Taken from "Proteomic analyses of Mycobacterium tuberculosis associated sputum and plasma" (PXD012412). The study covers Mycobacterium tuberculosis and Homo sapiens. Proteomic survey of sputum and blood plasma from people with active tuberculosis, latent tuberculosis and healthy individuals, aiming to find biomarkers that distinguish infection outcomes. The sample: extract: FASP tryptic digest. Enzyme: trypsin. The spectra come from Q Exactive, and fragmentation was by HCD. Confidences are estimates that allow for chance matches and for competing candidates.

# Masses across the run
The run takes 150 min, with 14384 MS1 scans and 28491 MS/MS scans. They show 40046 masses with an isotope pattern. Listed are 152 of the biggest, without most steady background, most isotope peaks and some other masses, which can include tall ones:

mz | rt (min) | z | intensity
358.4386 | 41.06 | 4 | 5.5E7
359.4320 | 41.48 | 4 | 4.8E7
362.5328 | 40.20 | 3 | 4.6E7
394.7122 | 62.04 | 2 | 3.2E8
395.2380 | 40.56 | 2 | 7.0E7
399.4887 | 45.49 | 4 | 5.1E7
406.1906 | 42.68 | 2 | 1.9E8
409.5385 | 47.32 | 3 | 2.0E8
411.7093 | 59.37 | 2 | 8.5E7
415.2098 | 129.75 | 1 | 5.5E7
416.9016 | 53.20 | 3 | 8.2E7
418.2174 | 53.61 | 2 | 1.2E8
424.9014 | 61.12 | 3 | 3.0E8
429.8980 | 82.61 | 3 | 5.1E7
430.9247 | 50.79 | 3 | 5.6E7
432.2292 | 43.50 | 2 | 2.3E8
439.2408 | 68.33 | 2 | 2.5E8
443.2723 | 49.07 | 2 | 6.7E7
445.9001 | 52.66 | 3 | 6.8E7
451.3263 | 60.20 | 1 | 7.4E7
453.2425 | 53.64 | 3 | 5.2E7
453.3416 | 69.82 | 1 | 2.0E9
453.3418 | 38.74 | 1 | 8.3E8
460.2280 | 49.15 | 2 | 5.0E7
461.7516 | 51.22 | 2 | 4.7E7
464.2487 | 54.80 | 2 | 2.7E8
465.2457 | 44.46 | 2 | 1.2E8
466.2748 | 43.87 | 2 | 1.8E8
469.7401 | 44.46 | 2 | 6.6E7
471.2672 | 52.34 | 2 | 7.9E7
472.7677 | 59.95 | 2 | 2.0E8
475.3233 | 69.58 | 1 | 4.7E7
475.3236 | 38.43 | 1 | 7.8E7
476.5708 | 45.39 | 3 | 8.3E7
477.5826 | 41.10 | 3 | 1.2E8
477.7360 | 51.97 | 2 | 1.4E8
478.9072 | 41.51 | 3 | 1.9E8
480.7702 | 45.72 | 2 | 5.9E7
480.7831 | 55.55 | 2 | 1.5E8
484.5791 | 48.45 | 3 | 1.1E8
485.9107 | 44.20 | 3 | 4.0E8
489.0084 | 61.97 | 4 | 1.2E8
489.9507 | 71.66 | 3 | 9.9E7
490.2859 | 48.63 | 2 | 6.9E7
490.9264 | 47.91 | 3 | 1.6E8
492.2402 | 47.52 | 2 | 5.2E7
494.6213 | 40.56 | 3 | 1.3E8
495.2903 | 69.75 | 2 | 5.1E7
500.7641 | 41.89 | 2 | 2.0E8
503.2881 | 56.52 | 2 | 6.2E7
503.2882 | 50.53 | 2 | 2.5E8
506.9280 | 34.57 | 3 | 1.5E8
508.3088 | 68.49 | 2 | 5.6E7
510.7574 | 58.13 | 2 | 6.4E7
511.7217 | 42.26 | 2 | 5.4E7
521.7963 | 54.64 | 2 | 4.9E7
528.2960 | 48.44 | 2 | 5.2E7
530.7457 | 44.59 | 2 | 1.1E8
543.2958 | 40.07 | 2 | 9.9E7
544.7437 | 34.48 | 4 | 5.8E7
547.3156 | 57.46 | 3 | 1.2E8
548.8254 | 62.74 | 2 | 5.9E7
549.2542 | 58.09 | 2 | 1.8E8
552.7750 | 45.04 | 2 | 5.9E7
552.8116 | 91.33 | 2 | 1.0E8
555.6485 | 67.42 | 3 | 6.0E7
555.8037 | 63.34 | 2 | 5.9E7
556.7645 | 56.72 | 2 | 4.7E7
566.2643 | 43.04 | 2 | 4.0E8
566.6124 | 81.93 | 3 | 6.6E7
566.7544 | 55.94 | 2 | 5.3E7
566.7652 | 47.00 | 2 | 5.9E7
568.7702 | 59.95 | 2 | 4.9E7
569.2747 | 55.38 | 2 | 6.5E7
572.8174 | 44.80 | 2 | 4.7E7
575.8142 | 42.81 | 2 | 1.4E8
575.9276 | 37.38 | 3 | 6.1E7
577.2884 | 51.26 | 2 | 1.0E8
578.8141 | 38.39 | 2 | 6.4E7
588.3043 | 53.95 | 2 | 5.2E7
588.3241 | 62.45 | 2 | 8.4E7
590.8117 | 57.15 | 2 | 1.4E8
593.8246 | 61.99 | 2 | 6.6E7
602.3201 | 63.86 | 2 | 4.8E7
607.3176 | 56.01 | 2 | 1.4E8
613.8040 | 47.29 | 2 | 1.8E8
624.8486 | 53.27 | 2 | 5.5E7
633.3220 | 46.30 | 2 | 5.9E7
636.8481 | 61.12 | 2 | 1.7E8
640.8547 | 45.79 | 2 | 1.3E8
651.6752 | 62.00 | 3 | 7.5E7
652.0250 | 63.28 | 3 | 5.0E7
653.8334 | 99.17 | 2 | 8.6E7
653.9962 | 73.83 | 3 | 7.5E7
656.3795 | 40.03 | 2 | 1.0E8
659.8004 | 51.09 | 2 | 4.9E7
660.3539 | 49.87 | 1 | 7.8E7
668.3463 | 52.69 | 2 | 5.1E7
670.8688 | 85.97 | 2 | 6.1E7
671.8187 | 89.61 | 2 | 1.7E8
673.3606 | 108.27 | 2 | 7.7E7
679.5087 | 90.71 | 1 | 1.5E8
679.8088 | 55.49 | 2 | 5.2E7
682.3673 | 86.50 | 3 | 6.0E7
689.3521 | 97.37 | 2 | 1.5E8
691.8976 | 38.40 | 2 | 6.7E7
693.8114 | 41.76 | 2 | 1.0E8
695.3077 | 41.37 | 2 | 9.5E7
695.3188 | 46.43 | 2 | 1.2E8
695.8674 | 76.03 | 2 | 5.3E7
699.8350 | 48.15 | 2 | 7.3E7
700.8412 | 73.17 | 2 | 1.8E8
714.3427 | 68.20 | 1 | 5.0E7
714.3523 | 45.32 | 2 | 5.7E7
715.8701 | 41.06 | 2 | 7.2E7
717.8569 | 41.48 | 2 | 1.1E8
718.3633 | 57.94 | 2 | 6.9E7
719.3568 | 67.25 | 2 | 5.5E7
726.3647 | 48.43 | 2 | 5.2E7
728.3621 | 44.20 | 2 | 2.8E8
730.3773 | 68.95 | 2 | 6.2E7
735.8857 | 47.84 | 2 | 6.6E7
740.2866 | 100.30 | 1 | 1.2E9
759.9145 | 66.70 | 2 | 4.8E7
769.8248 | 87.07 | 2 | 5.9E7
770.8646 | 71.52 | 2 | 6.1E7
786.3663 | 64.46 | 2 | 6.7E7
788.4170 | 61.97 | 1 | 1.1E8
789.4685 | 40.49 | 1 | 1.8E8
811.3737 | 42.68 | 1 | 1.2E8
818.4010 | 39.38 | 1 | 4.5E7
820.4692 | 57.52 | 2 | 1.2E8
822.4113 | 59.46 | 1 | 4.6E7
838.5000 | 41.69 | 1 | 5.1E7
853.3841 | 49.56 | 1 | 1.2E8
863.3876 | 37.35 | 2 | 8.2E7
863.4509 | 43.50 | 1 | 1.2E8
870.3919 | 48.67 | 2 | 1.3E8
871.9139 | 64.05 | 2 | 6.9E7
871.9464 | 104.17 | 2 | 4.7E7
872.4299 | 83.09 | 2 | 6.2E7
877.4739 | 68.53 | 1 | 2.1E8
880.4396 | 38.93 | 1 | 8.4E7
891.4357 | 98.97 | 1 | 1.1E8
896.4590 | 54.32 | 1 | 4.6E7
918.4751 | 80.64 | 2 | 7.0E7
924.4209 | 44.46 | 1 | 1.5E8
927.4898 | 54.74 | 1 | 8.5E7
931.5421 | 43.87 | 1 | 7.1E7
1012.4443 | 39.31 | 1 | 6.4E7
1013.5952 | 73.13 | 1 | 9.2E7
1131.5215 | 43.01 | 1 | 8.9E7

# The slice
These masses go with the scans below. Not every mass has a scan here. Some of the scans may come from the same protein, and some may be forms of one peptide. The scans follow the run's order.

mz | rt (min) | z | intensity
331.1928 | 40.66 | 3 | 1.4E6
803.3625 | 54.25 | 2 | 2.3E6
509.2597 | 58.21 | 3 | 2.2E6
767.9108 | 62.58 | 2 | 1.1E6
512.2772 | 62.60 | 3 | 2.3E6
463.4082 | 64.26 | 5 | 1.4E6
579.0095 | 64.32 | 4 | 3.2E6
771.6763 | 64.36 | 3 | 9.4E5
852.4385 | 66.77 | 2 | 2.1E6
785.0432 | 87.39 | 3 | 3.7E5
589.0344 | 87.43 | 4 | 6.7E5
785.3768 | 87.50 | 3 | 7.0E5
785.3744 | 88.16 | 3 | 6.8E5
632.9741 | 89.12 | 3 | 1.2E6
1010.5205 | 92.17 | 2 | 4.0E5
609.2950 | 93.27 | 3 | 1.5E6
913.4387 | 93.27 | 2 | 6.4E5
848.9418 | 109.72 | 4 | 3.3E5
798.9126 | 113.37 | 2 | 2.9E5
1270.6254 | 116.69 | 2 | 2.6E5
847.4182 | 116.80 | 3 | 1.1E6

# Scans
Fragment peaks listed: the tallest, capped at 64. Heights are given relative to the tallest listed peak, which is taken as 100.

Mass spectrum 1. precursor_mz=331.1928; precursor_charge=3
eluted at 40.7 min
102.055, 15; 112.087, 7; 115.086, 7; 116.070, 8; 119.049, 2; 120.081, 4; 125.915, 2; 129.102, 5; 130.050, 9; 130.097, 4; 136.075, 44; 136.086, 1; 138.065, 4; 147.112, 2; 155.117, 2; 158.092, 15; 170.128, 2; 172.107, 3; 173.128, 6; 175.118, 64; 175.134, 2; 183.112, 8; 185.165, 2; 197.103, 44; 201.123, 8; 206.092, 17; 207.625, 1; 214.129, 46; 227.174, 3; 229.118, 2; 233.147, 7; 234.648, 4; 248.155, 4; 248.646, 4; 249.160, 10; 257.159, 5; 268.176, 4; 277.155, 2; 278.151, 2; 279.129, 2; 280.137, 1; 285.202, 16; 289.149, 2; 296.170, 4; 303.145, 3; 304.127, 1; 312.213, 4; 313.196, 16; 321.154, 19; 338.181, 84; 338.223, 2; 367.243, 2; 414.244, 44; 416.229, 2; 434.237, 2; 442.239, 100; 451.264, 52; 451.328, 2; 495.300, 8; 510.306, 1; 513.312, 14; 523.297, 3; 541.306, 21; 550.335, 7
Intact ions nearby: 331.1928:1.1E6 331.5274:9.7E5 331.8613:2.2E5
Candidates: {"GRVEVLYR": "near certain, 99%"}
From: Scavenger receptor cysteine-rich domain-containing protein DMBT1 (DMBT1, Q9UGM3)
Peak assignments: Imm-E at 102.06 | Imm-R-17 at 112.09 | Imm-Y at 136.08 | y1-17 at 158.09 | y1 at 175.12 | b2-17 at 197.10 | int(VE-28) at 201.12 | b2 at 214.13 | int(VE) at 229.12 | int(LY-28) at 249.16 | int(LY) at 277.16 | a3 at 285.20 | b3-17 at 296.17 | b3 at 313.20 | y2-17 at 321.15 | y2 at 338.18 | a4 at 414.24 | y3-17 at 434.24 | b4 at 442.24 | y3 at 451.26 | a5 at 513.31 | b5-18 at 523.30 | b5 at 541.31 | y4 at 550.34

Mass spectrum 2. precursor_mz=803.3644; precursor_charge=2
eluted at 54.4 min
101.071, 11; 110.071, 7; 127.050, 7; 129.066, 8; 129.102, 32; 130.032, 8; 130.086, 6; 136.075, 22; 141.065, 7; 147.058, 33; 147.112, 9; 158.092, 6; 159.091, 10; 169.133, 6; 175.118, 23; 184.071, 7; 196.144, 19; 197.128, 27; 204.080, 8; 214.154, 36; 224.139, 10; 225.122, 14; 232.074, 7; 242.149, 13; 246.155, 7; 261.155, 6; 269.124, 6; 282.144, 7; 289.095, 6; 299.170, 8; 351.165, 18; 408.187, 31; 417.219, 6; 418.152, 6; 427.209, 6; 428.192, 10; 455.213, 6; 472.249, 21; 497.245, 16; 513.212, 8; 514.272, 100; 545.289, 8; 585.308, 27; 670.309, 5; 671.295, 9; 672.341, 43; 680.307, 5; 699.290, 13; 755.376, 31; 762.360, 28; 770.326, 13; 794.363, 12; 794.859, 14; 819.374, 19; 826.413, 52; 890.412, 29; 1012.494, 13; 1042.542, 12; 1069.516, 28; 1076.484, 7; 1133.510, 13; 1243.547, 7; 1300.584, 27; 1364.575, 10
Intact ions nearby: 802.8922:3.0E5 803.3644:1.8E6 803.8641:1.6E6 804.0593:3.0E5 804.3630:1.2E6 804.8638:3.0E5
Candidates: {"QLGC[Propionamide]GWAM[Oxidation]SAPGNAR": "very likely, 90%"}
From: Scavenger receptor cysteine-rich domain-containing protein DMBT1 (DMBT1, Q9UGM3)
Peak assignments: a1 at 101.07 | y1-17 at 158.09 | Imm-W at 159.09 | y1 at 175.12 | int(GC[Propionamide]-28) at 204.08 | a2 at 214.15 | b2-18 at 224.14 | b2-17 at 225.12 | int(GC[Propionamide]) at 232.07 | b2 at 242.15 | y2 at 246.16 | int(PGN) at 269.12 | b3-17 at 282.14 | int(GC[Propionamide]G) at 289.10 | b3 at 299.17 | y4 at 417.22 | int(C[Propionamide]GW) at 418.15 | y5-17 at 497.25 | b5-17 at 513.21 | y5 at 514.27 | y6 at 585.31 | y7 at 672.34 | b6-17 at 699.29 | y8-64 at 755.38 | b7-17 at 770.33 | precursor-18^2 at 794.36 | precursor-18^2 M+1 at 794.86 | y8 at 819.37 | y9-64 at 826.41 | y9 at 890.41 | y10-64 at 1012.49 | y11-64 at 1069.52 | y10 at 1076.48 | y11 at 1133.51 | y13-64 at 1300.58 | y13 at 1364.58

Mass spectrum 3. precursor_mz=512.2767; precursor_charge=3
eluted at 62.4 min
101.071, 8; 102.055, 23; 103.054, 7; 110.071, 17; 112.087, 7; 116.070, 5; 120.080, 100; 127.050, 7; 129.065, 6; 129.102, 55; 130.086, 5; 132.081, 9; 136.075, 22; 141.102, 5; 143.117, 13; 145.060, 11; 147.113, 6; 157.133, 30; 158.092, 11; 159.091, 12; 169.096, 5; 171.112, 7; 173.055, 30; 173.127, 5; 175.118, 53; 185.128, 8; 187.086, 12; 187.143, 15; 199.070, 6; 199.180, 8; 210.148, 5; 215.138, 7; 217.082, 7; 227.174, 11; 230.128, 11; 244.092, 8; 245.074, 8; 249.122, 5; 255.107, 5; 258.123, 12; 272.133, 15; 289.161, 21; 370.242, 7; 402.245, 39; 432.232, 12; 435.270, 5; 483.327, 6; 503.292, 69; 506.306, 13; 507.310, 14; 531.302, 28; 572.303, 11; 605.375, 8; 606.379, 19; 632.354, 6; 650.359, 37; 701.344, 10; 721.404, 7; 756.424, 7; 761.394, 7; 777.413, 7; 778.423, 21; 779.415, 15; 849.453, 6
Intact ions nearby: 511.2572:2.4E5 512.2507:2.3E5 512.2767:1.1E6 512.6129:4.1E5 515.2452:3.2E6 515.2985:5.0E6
Candidates: {"ALKGIGTDEFTLNR": "near certain, 99%"}
From: Annexin A3 (ANXA3, P12429)
Peak assignments: Imm-E at 102.06 | Imm-R-17 at 112.09 | Imm-F at 120.08 | int(GI-28) at 143.12 | a2 at 157.13 | y1-17 at 158.09 | int(GI) at 171.11 | y1 at 175.12 | b2 at 185.13 | int(TL-28) at 187.14 | int(TD-18) at 199.07 | int(TL) at 215.14 | int(TD) at 217.08 | int(DE) at 245.07 | int(FT) at 249.12 | y2-17 at 272.13 | y2 at 289.16 | b4 at 370.24 | y3 at 402.25 | b5 at 483.33 | y4 at 503.29 | y5-18 at 632.35 | y5 at 650.36 | b8 at 756.42 | y6-18 at 761.39
Probably mixed in: DGAGDVAFIR, 2+, precursor 510.76. Ions: b2 at 173.06 | b3 at 244.09 | y3 at 435.27 | y4 at 506.31 | y5 at 605.38

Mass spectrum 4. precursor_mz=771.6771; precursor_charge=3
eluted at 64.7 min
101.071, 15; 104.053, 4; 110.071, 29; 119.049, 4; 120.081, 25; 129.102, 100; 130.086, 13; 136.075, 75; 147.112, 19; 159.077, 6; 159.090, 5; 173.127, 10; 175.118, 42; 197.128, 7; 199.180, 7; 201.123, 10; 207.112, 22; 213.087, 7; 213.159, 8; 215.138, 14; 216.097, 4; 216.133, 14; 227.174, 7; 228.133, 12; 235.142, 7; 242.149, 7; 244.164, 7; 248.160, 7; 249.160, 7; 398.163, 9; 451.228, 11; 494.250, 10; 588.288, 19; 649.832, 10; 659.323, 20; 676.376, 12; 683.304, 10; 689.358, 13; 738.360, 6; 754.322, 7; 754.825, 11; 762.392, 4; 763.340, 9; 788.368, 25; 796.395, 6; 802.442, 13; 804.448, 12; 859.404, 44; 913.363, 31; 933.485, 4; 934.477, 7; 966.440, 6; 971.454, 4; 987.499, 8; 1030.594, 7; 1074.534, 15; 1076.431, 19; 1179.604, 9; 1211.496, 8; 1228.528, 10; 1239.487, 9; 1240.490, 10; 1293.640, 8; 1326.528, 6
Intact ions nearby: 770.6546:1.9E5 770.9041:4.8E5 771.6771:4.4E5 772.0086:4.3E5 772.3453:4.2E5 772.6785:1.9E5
Candidates: {"SFEDRYDYYSKAEAHFER": "near certain, 99%"}
From: Protein LEG1 homolog (LEG1, Q6P5S2)
Peak assignments: Imm-H at 110.07 | Imm-F at 120.08 | Imm-Y at 136.08 | y1 at 175.12 | a2 at 207.11 | int(SK) at 216.13 | y3 at 451.23 | y8^2 at 494.25 | y4 at 588.29 | y5 at 659.32 | b12-18^2 at 754.32 | b12-17^2 at 754.83 | b12^2 at 763.34 | y6 at 788.37 | y7 at 859.40 | b7 at 913.36 | y15-18^2 at 966.44 | y8 at 987.50 | y9 at 1074.53 | b8 at 1076.43 | a9 at 1211.50 | b9 at 1239.49 | b9 M+1 at 1240.49 | b10 at 1326.53

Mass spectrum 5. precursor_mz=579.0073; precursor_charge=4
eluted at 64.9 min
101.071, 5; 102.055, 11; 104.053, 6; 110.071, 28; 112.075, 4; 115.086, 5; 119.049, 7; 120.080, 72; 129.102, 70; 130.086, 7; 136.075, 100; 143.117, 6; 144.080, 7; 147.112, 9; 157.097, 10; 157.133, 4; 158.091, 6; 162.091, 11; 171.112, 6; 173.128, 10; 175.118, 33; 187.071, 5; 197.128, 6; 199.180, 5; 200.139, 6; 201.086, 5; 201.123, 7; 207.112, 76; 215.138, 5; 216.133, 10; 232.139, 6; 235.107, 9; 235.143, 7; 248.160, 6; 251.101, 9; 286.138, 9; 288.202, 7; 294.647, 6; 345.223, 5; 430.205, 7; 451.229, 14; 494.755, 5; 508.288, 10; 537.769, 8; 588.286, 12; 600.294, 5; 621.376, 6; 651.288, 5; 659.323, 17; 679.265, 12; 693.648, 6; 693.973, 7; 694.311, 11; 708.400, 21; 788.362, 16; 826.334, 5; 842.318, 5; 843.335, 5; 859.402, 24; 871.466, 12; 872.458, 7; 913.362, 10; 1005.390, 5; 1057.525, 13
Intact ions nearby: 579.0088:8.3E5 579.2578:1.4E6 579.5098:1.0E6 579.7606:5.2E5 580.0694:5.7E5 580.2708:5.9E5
The same neutral mass as scan 4, in a different charge state and at about the same time. Recurring here: that scan's b7, y1, y3, y4, y5, y6 and y7.
Candidates: {"SFEDRYDYYSKAEAHFER": "near certain, 99%"}
From: Protein LEG1 homolog (LEG1, Q6P5S2)
Peak assignments: Imm-E at 102.06 | Imm-H at 110.07 | Imm-F at 120.08 | Imm-Y at 136.08 | y1-17 at 158.09 | y1 at 175.12 | int(KA) at 200.14 | int(AE) at 201.09 | a2 at 207.11 | int(SK) at 216.13 | b2 at 235.11 | int(YS) at 251.10 | y4^2 at 294.65 | y7^2 at 430.21 | y3 at 451.23 | y9^2 at 537.77 | y4 at 588.29 | y5 at 659.32 | y16^3 at 693.65 | y6 at 788.36 | y7 at 859.40 | b7 at 913.36

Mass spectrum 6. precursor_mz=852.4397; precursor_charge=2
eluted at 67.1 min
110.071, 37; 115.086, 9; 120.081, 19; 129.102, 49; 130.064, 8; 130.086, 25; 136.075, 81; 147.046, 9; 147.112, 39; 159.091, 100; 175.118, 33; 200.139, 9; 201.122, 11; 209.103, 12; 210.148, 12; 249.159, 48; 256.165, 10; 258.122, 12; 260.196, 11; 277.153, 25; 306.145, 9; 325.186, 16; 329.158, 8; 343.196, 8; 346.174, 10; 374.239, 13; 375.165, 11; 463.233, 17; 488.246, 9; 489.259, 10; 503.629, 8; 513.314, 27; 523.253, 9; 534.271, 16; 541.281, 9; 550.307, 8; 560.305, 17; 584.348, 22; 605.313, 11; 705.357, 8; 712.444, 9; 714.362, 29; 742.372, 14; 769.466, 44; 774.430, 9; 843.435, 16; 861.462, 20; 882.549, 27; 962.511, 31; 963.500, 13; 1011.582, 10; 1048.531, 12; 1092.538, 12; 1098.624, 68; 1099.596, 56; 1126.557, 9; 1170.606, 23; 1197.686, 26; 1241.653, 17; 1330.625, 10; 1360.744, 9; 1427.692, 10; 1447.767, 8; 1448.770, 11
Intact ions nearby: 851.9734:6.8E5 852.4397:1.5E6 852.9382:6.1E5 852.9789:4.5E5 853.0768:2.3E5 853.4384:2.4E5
Candidates: {"YLWAAHTSTLADNIK": "near certain, 99%"}
From: Protein LEG1 homolog (LEG1, Q6P5S2)
Peak assignments: Imm-H at 110.07 | y1-18 at 129.10 | y1-17 at 130.09 | Imm-Y at 136.08 | y1 at 147.11 | Imm-W at 159.09 | int(AH) at 209.10 | a2 at 249.16 | int(WA) at 258.12 | y2 at 260.20 | b2 at 277.15 | int(WAA) at 329.16 | y3 at 374.24 | b3 at 463.23 | y4 at 489.26 | b4 at 534.27 | y10-18^2 at 541.28 | y5 at 560.31 | b5 at 605.31 | y13-18^2 at 705.36 | y13^2 at 714.36 | b6 at 742.37 | y7 at 774.43 | precursor-18^2 at 843.44 | y8 at 861.46 | y9 at 962.51 | b10-18 at 1126.56 | y11 at 1170.61 | y12 at 1241.65 | b12 at 1330.63

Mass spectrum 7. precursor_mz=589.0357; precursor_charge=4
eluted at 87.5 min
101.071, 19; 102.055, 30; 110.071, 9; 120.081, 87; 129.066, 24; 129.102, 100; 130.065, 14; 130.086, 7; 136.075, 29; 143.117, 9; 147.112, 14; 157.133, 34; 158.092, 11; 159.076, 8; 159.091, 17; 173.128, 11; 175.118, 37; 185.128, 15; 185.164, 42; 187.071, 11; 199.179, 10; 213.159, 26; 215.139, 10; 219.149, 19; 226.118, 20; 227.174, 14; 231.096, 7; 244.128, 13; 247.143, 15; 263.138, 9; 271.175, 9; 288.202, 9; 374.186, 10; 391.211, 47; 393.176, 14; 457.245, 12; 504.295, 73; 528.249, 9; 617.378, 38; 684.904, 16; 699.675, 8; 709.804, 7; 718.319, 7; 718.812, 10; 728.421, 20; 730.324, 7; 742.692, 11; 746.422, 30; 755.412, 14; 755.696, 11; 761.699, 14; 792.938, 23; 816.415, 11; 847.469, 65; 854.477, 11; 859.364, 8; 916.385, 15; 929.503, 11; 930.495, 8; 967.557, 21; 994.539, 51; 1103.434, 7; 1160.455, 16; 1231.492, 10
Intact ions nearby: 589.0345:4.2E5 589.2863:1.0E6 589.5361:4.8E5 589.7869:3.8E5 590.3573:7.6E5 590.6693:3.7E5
Candidates: {"AGENRWGTDEDKFTEILCLR": "near certain, 99%"}
From: Annexin A3 (ANXA3, P12429)
Peak assignments: a2 at 101.07 | Imm-E at 102.06 | Imm-F at 120.08 | b2 at 129.07 | y1-17 at 158.09 | int(GT) at 159.08 | Imm-W at 159.09 | y1 at 175.12 | int(GE) at 187.07 | int(IL-28) at 199.18 | int(IL) at 227.17 | int(TE) at 231.10 | int(DK) at 244.13 | y2-17 at 271.18 | y2 at 288.20 | y3-17 at 374.19 | y3 at 391.21 | y4 at 504.30 | b5 at 528.25 | y5 at 617.38 | y6 at 746.42 | y7 at 847.47 | y8 at 994.54 | b11 at 1231.49

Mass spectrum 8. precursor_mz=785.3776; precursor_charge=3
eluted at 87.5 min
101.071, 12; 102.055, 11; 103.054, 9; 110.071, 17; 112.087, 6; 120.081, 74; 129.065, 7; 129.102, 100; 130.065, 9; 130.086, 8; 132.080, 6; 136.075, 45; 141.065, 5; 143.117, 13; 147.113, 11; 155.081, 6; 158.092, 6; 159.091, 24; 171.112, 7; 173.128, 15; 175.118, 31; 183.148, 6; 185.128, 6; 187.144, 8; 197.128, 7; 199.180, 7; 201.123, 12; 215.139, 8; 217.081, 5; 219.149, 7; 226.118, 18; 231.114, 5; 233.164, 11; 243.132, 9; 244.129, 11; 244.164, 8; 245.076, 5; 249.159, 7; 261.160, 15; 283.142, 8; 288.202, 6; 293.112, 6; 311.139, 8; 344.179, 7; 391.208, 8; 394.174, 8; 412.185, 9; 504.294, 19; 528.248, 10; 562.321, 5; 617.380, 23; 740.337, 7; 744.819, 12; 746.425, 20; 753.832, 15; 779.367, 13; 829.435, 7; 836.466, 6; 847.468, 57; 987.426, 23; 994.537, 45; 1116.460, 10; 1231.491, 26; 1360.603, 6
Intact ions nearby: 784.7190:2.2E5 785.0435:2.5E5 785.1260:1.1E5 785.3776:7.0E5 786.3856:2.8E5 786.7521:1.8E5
Candidates: {"AGENRWGTDEDKFTEILCLR picked at isotope +1": "near certain, 99%"}
From: Annexin A3 (ANXA3, P12429)
Peak assignments: a2 at 101.07 | Imm-E at 102.06 | Imm-R-17 at 112.09 | Imm-F at 120.08 | b2 at 129.07 | y1-17 at 158.09 | Imm-W at 159.09 | y1 at 175.12 | int(EI-28) at 215.14 | int(TD) at 217.08 | int(EI) at 243.13 | int(DK) at 244.13 | int(DE) at 245.08 | y2 at 288.20 | int(TEI) at 344.18 | y3 at 391.21 | y4 at 504.29 | b5 at 528.25 | y5 at 617.38 | b13-18^2 at 744.82 | y6 at 746.43 | b13^2 at 753.83 | precursor-17^3 at 779.37 | y7 at 847.47 | b9 at 987.43 | y8 at 994.54 | b10 at 1116.46 | b11 at 1231.49

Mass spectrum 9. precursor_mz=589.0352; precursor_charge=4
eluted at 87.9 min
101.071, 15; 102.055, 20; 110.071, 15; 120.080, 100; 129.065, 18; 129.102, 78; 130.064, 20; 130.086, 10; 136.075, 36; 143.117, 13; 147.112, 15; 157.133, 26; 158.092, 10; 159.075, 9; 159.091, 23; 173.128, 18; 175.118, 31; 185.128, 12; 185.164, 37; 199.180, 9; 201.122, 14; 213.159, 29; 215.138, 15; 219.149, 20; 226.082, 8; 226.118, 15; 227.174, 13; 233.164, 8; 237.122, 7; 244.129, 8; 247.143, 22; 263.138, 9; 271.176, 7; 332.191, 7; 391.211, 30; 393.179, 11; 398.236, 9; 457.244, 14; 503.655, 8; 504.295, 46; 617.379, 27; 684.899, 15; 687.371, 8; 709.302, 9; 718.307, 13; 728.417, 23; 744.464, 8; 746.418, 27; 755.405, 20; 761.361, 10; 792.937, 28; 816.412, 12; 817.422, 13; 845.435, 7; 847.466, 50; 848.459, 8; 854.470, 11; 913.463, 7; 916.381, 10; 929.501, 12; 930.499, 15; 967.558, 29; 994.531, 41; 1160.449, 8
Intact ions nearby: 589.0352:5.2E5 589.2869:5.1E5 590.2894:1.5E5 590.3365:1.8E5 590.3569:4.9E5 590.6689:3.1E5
The same precursor as scan 7 and at about the same time. Shared peaks include scan 7's b2, y1, y3, y4, y5, y6, y7 and y8.
Candidates: {"AGENRWGTDEDKFTEILCLR": "very likely, 90%"}
From: Annexin A3 (ANXA3, P12429)
Peak assignments: a2 at 101.07 | Imm-E at 102.06 | Imm-F at 120.08 | b2 at 129.07 | y1-17 at 158.09 | Imm-W at 159.09 | y1 at 175.12 | y2-17 at 271.18 | y3 at 391.21 | y4 at 504.30 | y5 at 617.38 | y6-18 at 728.42 | y6 at 746.42 | y19^3 at 761.36 | y7 at 847.47 | y8 at 994.53

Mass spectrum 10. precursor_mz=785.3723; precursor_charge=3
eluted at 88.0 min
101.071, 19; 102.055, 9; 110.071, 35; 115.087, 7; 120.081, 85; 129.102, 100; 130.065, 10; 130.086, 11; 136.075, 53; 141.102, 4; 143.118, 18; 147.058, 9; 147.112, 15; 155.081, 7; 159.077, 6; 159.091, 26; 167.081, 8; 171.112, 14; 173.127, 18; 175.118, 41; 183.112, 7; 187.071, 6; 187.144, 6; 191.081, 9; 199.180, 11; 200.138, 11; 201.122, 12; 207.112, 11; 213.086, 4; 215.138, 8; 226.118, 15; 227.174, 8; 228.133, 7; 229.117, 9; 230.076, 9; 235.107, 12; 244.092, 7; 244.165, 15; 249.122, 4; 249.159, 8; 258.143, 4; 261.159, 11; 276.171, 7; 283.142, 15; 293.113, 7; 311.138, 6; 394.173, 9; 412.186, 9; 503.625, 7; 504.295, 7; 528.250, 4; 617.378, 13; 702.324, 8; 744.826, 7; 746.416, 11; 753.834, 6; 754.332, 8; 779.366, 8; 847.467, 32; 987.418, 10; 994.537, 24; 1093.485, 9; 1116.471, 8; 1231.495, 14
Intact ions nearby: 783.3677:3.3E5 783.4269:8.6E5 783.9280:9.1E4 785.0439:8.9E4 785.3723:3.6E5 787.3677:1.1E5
Candidates: {"AGENRWGTDEDKFTEILCLR picked at isotope +1": "very likely, 90%"}
From: Annexin A3 (ANXA3, P12429)
Peak assignments: a2 at 101.07 | Imm-E at 102.06 | Imm-F at 120.08 | Imm-W at 159.09 | y1 at 175.12 | y4 at 504.30 | b5 at 528.25 | y5 at 617.38 | b13-18^2 at 744.83 | y6 at 746.42 | b13^2 at 753.83 | b13^2 M+1 at 754.33 | precursor-17^3 at 779.37 | y7 at 847.47 | b9 at 987.42 | y8 at 994.54 | b10 at 1116.47 | b11 at 1231.50

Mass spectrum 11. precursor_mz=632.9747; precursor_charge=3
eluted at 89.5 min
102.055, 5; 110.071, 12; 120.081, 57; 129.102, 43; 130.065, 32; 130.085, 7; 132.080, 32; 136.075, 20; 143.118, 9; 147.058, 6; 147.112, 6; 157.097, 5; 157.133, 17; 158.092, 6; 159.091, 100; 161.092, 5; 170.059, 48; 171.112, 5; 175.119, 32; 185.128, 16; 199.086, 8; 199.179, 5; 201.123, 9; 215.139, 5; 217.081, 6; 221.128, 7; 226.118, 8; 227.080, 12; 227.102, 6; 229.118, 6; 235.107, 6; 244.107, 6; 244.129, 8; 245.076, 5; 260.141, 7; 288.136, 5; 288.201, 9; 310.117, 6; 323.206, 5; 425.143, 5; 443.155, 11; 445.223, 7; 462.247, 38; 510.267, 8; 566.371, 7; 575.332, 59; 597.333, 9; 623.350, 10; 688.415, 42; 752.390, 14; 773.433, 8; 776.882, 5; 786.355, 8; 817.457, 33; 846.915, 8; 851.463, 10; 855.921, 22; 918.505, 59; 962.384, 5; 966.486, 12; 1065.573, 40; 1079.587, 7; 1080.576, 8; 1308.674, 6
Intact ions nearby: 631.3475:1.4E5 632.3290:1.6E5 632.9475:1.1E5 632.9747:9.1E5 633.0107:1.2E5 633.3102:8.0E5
Candidates: {"WGTDEDKFTEILC[Propionamide]LR": "very likely, 90%"}
From: Annexin A3 (ANXA3, P12429)
Peak assignments: Imm-E at 102.06 | Imm-F at 120.08 | y1-17 at 158.09 | Imm-W at 159.09 | y1 at 175.12 | int(TD) at 217.08 | b2 at 244.11 | int(DK) at 244.13 | int(DE) at 245.08 | int(LC[Propionamide]-28) at 260.14 | int(LC[Propionamide]) at 288.14 | y2 at 288.20 | y3-17 at 445.22 | y3 at 462.25 | y4 at 575.33 | y9^2 at 597.33 | y5 at 688.42 | y12^2 at 776.88 | y6 at 817.46 | y14-18^2 at 846.92 | y14^2 at 855.92 | y7 at 918.51 | b8-17 at 962.38 | y8 at 1065.57

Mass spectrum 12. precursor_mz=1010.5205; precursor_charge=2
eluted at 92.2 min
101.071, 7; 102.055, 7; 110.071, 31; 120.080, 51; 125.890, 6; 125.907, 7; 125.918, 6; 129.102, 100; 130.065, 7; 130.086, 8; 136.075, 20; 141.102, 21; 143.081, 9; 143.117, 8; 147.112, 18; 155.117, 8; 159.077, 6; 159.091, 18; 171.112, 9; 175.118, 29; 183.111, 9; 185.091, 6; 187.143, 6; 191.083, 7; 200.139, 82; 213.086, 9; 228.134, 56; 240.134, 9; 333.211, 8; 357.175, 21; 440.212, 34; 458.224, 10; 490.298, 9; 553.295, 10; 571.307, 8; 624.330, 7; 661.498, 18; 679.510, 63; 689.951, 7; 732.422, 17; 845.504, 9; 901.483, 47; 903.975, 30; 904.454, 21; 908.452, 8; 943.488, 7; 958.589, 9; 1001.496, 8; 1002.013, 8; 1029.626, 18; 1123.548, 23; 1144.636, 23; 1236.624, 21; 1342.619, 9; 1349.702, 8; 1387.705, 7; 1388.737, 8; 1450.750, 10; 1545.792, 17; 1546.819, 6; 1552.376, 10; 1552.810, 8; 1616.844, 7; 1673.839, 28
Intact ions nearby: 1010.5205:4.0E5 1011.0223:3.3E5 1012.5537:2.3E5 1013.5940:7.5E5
Candidates: {"SMKGAGTNEDALIEILTTR": "near certain, 99%"}
From: Annexin A3 (ANXA3, P12429)
Peak assignments: Imm-E at 102.06 | y1 at 175.12 | a2 at 191.08 | y4 at 490.30 | y6 at 732.42 | y7 at 845.50 | y17^2 at 901.48 | y8 at 958.59 | precursor-17^2 at 1002.01 | y9 at 1029.63 | y14 at 1545.79 | y15 at 1616.84

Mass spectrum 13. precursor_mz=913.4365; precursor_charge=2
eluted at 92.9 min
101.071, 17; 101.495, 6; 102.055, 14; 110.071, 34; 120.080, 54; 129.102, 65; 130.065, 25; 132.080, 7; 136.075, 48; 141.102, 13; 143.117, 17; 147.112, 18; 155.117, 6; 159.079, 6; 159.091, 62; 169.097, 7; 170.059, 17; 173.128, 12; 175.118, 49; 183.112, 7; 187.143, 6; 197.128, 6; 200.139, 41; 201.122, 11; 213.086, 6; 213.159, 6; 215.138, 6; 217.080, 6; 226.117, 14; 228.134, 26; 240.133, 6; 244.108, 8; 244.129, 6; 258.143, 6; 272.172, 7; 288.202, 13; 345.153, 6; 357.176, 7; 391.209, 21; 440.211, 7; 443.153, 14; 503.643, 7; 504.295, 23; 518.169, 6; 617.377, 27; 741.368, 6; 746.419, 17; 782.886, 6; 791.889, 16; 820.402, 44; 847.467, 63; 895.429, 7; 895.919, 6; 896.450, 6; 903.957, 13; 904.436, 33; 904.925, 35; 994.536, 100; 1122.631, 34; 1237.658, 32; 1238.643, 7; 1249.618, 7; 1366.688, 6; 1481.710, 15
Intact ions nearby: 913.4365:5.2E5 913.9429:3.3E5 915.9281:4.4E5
Relative to scan 11, the neutral mass is about 71.04 Da lighter. Recurring here: scan 11's b2, y1 and y2. Moved by the same mass: that scan's y3 to 391.21, y4 to 504.30, y5 to 617.38, y6 to 746.42, y7 to 847.47.
Candidates: {"WGTDEDKFTEILCLR": "near certain, 99%"}
From: Annexin A3 (ANXA3, P12429)
Peak assignments: Imm-E at 102.06 | Imm-F at 120.08 | Imm-W at 159.09 | y1 at 175.12 | int(TD) at 217.08 | b2 at 244.11 | int(DK) at 244.13 | y2 at 288.20 | b3 at 345.15 | y3 at 391.21 | y4 at 504.30 | y5 at 617.38 | y12^2 at 741.37 | y6 at 746.42 | y13-18^2 at 782.89 | y13^2 at 791.89 | y14^2 at 820.40 | y7 at 847.47 | precursor-18^2 at 904.44 | precursor-17^2 at 904.93 | y8 at 994.54 | y9 at 1122.63 | y10 at 1237.66 | y11 at 1366.69 | y12 at 1481.71

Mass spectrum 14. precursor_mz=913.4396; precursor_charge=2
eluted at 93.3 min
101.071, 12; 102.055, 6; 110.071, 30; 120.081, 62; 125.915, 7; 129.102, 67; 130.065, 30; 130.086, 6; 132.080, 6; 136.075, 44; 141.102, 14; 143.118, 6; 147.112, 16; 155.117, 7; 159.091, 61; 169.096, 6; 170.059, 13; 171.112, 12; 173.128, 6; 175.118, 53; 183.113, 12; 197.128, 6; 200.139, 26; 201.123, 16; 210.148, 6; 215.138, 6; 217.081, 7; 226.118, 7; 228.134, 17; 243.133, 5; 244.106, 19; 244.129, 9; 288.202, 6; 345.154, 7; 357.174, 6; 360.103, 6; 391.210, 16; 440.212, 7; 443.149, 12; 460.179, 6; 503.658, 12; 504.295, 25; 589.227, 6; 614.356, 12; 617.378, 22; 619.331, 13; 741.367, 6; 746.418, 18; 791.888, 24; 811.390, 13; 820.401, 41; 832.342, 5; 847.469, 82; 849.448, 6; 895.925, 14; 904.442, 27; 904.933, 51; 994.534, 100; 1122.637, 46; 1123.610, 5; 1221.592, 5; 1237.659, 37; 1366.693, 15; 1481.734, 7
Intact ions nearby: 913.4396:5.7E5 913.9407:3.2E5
The same precursor as scan 13 and at about the same time. Shared peaks include scan 13's y8, y9, y10, y11, y12, y12^2, y13^2 and y14^2.
Candidates: {"WGTDEDKFTEILCLR": "near certain, 99%"}
From: Annexin A3 (ANXA3, P12429)
Peak assignments: Imm-E at 102.06 | Imm-F at 120.08 | Imm-W at 159.09 | y1 at 175.12 | int(EI-28) at 215.14 | int(TD) at 217.08 | int(EI) at 243.13 | b2 at 244.11 | int(DK) at 244.13 | y2 at 288.20 | b3 at 345.15 | int(DED) at 360.10 | y3 at 391.21 | b4 at 460.18 | y4 at 504.30 | b5 at 589.23 | y5 at 617.38 | y10^2 at 619.33 | y12^2 at 741.37 | y6 at 746.42 | y13^2 at 791.89 | y14-18^2 at 811.39 | y14^2 at 820.40 | b7 at 832.34 | y7 at 847.47 | precursor-18^2 at 904.44 | precursor-17^2 at 904.93 | y8 at 994.53 | y9 at 1122.64 | y10 at 1237.66 | y11 at 1366.69 | y12 at 1481.73

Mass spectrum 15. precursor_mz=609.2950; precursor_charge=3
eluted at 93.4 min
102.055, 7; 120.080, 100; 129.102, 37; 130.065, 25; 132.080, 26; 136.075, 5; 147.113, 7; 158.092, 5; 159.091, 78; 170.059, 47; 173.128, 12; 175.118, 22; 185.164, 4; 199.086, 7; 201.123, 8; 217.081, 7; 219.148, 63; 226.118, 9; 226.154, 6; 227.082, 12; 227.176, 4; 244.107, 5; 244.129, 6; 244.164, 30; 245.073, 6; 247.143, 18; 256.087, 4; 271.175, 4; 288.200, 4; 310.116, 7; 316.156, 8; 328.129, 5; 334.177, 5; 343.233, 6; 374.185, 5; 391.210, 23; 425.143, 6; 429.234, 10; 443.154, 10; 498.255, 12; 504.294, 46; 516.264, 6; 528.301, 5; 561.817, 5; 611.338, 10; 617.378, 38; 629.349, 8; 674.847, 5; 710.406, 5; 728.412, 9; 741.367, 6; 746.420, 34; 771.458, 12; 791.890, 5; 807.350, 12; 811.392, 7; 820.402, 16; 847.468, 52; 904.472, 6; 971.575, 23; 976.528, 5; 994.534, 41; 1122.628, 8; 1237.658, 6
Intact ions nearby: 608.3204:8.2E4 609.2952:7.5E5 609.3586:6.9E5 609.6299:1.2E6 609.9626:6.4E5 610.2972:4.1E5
Same neutral mass as scan 14, in a different charge state and at about the same time. The peaks in common include scan 14's y6, y7, y8, y9, y10, y12^2, y13^2 and y14^2.
Candidates: {"WGTDEDKFTEILCLR": "near certain, 99%"}
From: Annexin A3 (ANXA3, P12429)
Peak assignments: Imm-E at 102.06 | Imm-F at 120.08 | y1-17 at 158.09 | Imm-W at 159.09 | y1 at 175.12 | int(TD) at 217.08 | int(IL) at 227.18 | b2 at 244.11 | int(DK) at 244.13 | y2-17 at 271.18 | y2 at 288.20 | y3-17 at 374.19 | y3 at 391.21 | y4 at 504.29 | y9^2 at 561.82 | y5 at 617.38 | y11-18^2 at 674.85 | y6-18 at 728.41 | y12^2 at 741.37 | y6 at 746.42 | y13^2 at 791.89 | y14-18^2 at 811.39 | y14^2 at 820.40 | y7 at 847.47 | y8-18 at 976.53 | y8 at 994.53 | y9 at 1122.63 | y10 at 1237.66
Probably mixed in: FVSISDLLVPK, 2+, precursor 609.36. Ions: y1 at 147.11 | y2 at 244.16 | b2 at 247.14 | b3 at 334.18 | y3 at 343.23 | y7 at 771.46 | y9 at 971.58

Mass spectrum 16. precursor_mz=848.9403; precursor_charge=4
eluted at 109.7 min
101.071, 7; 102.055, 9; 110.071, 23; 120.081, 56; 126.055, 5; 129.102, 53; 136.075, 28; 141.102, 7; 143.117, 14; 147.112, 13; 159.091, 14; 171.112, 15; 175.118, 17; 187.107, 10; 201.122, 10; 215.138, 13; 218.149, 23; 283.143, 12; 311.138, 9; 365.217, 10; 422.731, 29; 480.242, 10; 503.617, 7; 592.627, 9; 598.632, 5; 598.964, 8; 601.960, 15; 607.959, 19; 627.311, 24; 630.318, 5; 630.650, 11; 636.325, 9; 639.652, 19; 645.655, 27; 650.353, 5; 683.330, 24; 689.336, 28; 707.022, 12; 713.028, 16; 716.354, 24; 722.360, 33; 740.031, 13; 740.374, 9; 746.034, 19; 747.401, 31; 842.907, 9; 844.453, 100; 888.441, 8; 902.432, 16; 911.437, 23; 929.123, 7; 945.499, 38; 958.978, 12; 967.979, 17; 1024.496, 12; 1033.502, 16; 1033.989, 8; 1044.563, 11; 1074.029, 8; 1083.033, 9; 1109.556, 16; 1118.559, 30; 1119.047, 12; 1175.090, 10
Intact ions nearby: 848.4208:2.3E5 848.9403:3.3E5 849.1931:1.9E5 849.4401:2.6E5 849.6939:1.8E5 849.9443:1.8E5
Candidates: {"ELKDDLKGDLSGHFEHLMVALVTPPAVFDAK": "near certain, 99%"}
From: Annexin A3 (ANXA3, P12429)
Peak assignments: a1 at 102.06 | Imm-H at 110.07 | Imm-F at 120.08 | y1-18 at 129.10 | int(VA-28) at 143.12 | y1 at 147.11 | int(VA) at 171.11 | y2-17 at 201.12 | a2 at 215.14 | y2 at 218.15 | int(PPAV) at 365.22 | y8^2 at 422.73 | y4 at 480.24 | b16^3 at 607.96 | int(PPAVFD) at 627.31 | b12^2 at 636.33 | b17^3 at 645.66 | y6 at 650.35 | b18^3 at 689.34 | b19^3 at 722.36 | b20^3 at 746.03 | y7 at 747.40 | b15^2 at 842.91 | y8 at 844.45 | b16-18^2 at 902.43 | b16^2 at 911.44 | y9 at 945.50 | b17-18^2 at 958.98 | b17^2 at 967.98 | b18-18^2 at 1024.50 | b18^2 at 1033.50 | y10 at 1044.56 | b19-18^2 at 1074.03 | b19^2 at 1083.03 | b20-18^2 at 1109.56 | b20^2 at 1118.56 | b21^2 at 1175.09

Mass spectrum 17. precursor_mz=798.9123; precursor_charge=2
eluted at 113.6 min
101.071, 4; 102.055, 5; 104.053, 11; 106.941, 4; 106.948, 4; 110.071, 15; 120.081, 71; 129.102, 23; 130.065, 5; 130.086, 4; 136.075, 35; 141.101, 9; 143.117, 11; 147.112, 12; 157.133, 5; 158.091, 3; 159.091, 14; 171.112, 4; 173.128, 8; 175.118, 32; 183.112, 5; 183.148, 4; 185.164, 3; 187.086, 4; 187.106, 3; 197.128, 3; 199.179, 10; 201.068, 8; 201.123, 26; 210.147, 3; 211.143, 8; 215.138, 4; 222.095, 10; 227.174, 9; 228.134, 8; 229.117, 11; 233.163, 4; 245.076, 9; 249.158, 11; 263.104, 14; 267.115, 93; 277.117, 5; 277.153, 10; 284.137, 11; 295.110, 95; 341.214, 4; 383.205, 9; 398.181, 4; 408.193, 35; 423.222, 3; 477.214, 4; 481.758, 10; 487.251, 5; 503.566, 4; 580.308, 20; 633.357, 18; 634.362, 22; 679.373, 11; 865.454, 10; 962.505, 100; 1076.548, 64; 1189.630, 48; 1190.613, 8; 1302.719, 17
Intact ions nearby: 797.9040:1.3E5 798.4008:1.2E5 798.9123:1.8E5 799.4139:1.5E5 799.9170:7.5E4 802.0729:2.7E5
Candidates: {"MYIINPWVYLER": "near certain, 99%"}
From: Protein LEG1 homolog (LEG1, Q6P5S2)
Peak assignments: Imm-E at 102.06 | Imm-M at 104.05 | Imm-Y at 136.08 | y1-17 at 158.09 | Imm-W at 159.09 | y1 at 175.12 | int(II-28) at 199.18 | int(II) at 227.17 | int(IN) at 228.13 | int(YI-28) at 249.16 | a2 at 267.12 | int(YI) at 277.15 | int(PW) at 284.14 | b2 at 295.11 | int(IIN) at 341.21 | int(PWV) at 383.21 | int(NPW) at 398.18 | b3 at 408.19 | y7^2 at 481.76 | y4 at 580.31 | y5 at 679.37 | y6 at 865.45 | y7 at 962.51 | y8 at 1076.55 | y9 at 1189.63 | y10 at 1302.72

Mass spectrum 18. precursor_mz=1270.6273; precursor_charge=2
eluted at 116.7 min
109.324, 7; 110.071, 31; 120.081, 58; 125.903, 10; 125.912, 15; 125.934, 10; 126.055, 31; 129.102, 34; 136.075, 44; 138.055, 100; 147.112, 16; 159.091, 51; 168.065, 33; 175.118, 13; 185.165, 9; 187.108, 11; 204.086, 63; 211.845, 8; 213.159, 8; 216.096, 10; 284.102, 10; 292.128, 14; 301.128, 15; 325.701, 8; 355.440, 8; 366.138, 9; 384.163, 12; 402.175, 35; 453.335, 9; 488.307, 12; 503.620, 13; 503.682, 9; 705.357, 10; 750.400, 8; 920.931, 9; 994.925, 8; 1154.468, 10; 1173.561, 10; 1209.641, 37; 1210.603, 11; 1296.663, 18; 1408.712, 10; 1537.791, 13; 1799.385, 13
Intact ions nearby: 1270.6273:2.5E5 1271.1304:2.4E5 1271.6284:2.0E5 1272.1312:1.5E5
Candidates: {"WNTFYQYLQSPFSKFDDLLK": "very likely, 90%"}
From: Protein LEG1 homolog (LEG1, Q6P5S2)
Peak assignments: Imm-F at 120.08 | y1-18 at 129.10 | Imm-Y at 136.08 | y1 at 147.11 | Imm-W at 159.09 | b2-17 at 284.10 | b2 at 301.13 | b3-18 at 384.16 | b3 at 402.18 | y4 at 488.31 | y6 at 750.40 | y10 at 1209.64

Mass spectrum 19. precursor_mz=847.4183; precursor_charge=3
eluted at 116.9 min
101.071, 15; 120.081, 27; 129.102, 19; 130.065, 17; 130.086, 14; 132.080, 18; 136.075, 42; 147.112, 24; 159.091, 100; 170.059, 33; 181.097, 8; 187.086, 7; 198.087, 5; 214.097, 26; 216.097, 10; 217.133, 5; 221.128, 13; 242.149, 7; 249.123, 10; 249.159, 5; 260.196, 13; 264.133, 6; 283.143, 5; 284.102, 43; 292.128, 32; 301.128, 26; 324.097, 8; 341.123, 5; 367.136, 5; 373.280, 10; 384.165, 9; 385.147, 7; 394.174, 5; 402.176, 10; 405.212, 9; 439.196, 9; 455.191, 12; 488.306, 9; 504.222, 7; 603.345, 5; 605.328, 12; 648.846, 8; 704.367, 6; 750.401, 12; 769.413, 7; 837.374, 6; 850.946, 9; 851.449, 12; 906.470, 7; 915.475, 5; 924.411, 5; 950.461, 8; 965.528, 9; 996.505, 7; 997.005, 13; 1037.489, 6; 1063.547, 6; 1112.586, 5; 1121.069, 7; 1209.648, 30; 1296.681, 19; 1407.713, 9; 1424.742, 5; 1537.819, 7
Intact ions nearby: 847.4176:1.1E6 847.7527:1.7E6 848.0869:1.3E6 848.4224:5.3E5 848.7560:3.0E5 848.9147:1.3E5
Same neutral mass as scan 18, in a different charge state and at about the same time. The peaks in common include scan 18's b2, b3, y1, y4, y6 and y10.
Candidates: {"WNTFYQYLQSPFSKFDDLLK": "near certain, 99%"}
From: Protein LEG1 homolog (LEG1, Q6P5S2)
Peak assignments: Imm-Q at 101.07 | Imm-F at 120.08 | y1-18 at 129.10 | y1-17 at 130.09 | Imm-Y at 136.08 | y1 at 147.11 | Imm-W at 159.09 | int(NT-18) at 198.09 | int(NT) at 216.10 | int(TF-28) at 221.13 | int(LQ) at 242.15 | int(TF) at 249.12 | y2 at 260.20 | int(YQ-28) at 264.13 | b2-17 at 284.10 | int(YQ) at 292.13 | b2 at 301.13 | y3 at 373.28 | b3-18 at 384.17 | b3-17 at 385.15 | b3 at 402.18 | int(QYL) at 405.21 | int(FYQ) at 439.20 | int(YQY) at 455.19 | y4 at 488.31 | y10^2 at 605.33 | y11^2 at 648.85 | y6 at 750.40 | y13^2 at 769.41 | y14^2 at 850.95 | y14^2 M+1 at 851.45 | y15-17^2 at 906.47 | y8 at 965.53 | y16^2 at 996.51 | y16^2 M+1 at 997.01 | y9 at 1112.59 | y10 at 1209.65 | y11 at 1296.68 | y12-17 at 1407.71 | y12 at 1424.74 | y13 at 1537.82

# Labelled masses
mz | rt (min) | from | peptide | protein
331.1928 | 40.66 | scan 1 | GRVEVLYR | DMBT1
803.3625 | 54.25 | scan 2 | QLGC[Propionamide]GWAM[Oxidation]SAPGNAR | DMBT1
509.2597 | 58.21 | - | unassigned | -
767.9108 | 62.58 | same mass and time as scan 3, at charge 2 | ALKGIGTDEFTLNR | ANXA3
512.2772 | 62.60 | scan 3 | ALKGIGTDEFTLNR | ANXA3
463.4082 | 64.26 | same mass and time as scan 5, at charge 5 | SFEDRYDYYSKAEAHFER | LEG1
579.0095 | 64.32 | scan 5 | SFEDRYDYYSKAEAHFER | LEG1
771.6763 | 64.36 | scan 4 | SFEDRYDYYSKAEAHFER | LEG1
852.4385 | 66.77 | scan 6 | YLWAAHTSTLADNIK | LEG1
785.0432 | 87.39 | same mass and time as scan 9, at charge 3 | AGENRWGTDEDKFTEILCLR | ANXA3
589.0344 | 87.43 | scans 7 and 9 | AGENRWGTDEDKFTEILCLR | ANXA3
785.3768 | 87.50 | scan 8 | AGENRWGTDEDKFTEILCLR picked at isotope +1 | ANXA3
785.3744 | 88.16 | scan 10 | AGENRWGTDEDKFTEILCLR picked at isotope +1 | ANXA3
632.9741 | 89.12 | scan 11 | WGTDEDKFTEILC[Propionamide]LR | ANXA3
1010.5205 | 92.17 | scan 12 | SMKGAGTNEDALIEILTTR | ANXA3
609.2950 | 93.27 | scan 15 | WGTDEDKFTEILCLR | ANXA3
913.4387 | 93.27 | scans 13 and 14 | WGTDEDKFTEILCLR | ANXA3
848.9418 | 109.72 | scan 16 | ELKDDLKGDLSGHFEHLMVALVTPPAVFDAK | ANXA3
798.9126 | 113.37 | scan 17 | MYIINPWVYLER | LEG1
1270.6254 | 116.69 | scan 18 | WNTFYQYLQSPFSKFDDLLK | LEG1
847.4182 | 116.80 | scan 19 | WNTFYQYLQSPFSKFDDLLK | LEG1

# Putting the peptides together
- Scans 1 and 2: 2 peptides of Scavenger receptor cysteine-rich domain-containing protein DMBT1 (DMBT1, Q9UGM3). These scans cover residues 245-252 and 1033-1047 of its 2413 residues.
- Scans 3, 7, 8, 9, 10, 11, 12, 13, 14, 15 and 16: 5 peptides of Annexin A3 (ANXA3, P12429). These scans cover residues 67-97, 102-120, 185-204 and 261-274 of its 323 residues.
- Scans 4, 5, 6, 17, 18 and 19: 4 peptides of Protein LEG1 homolog (LEG1, Q6P5S2). These scans cover residues 49-60 and 186-238 of its 330 residues.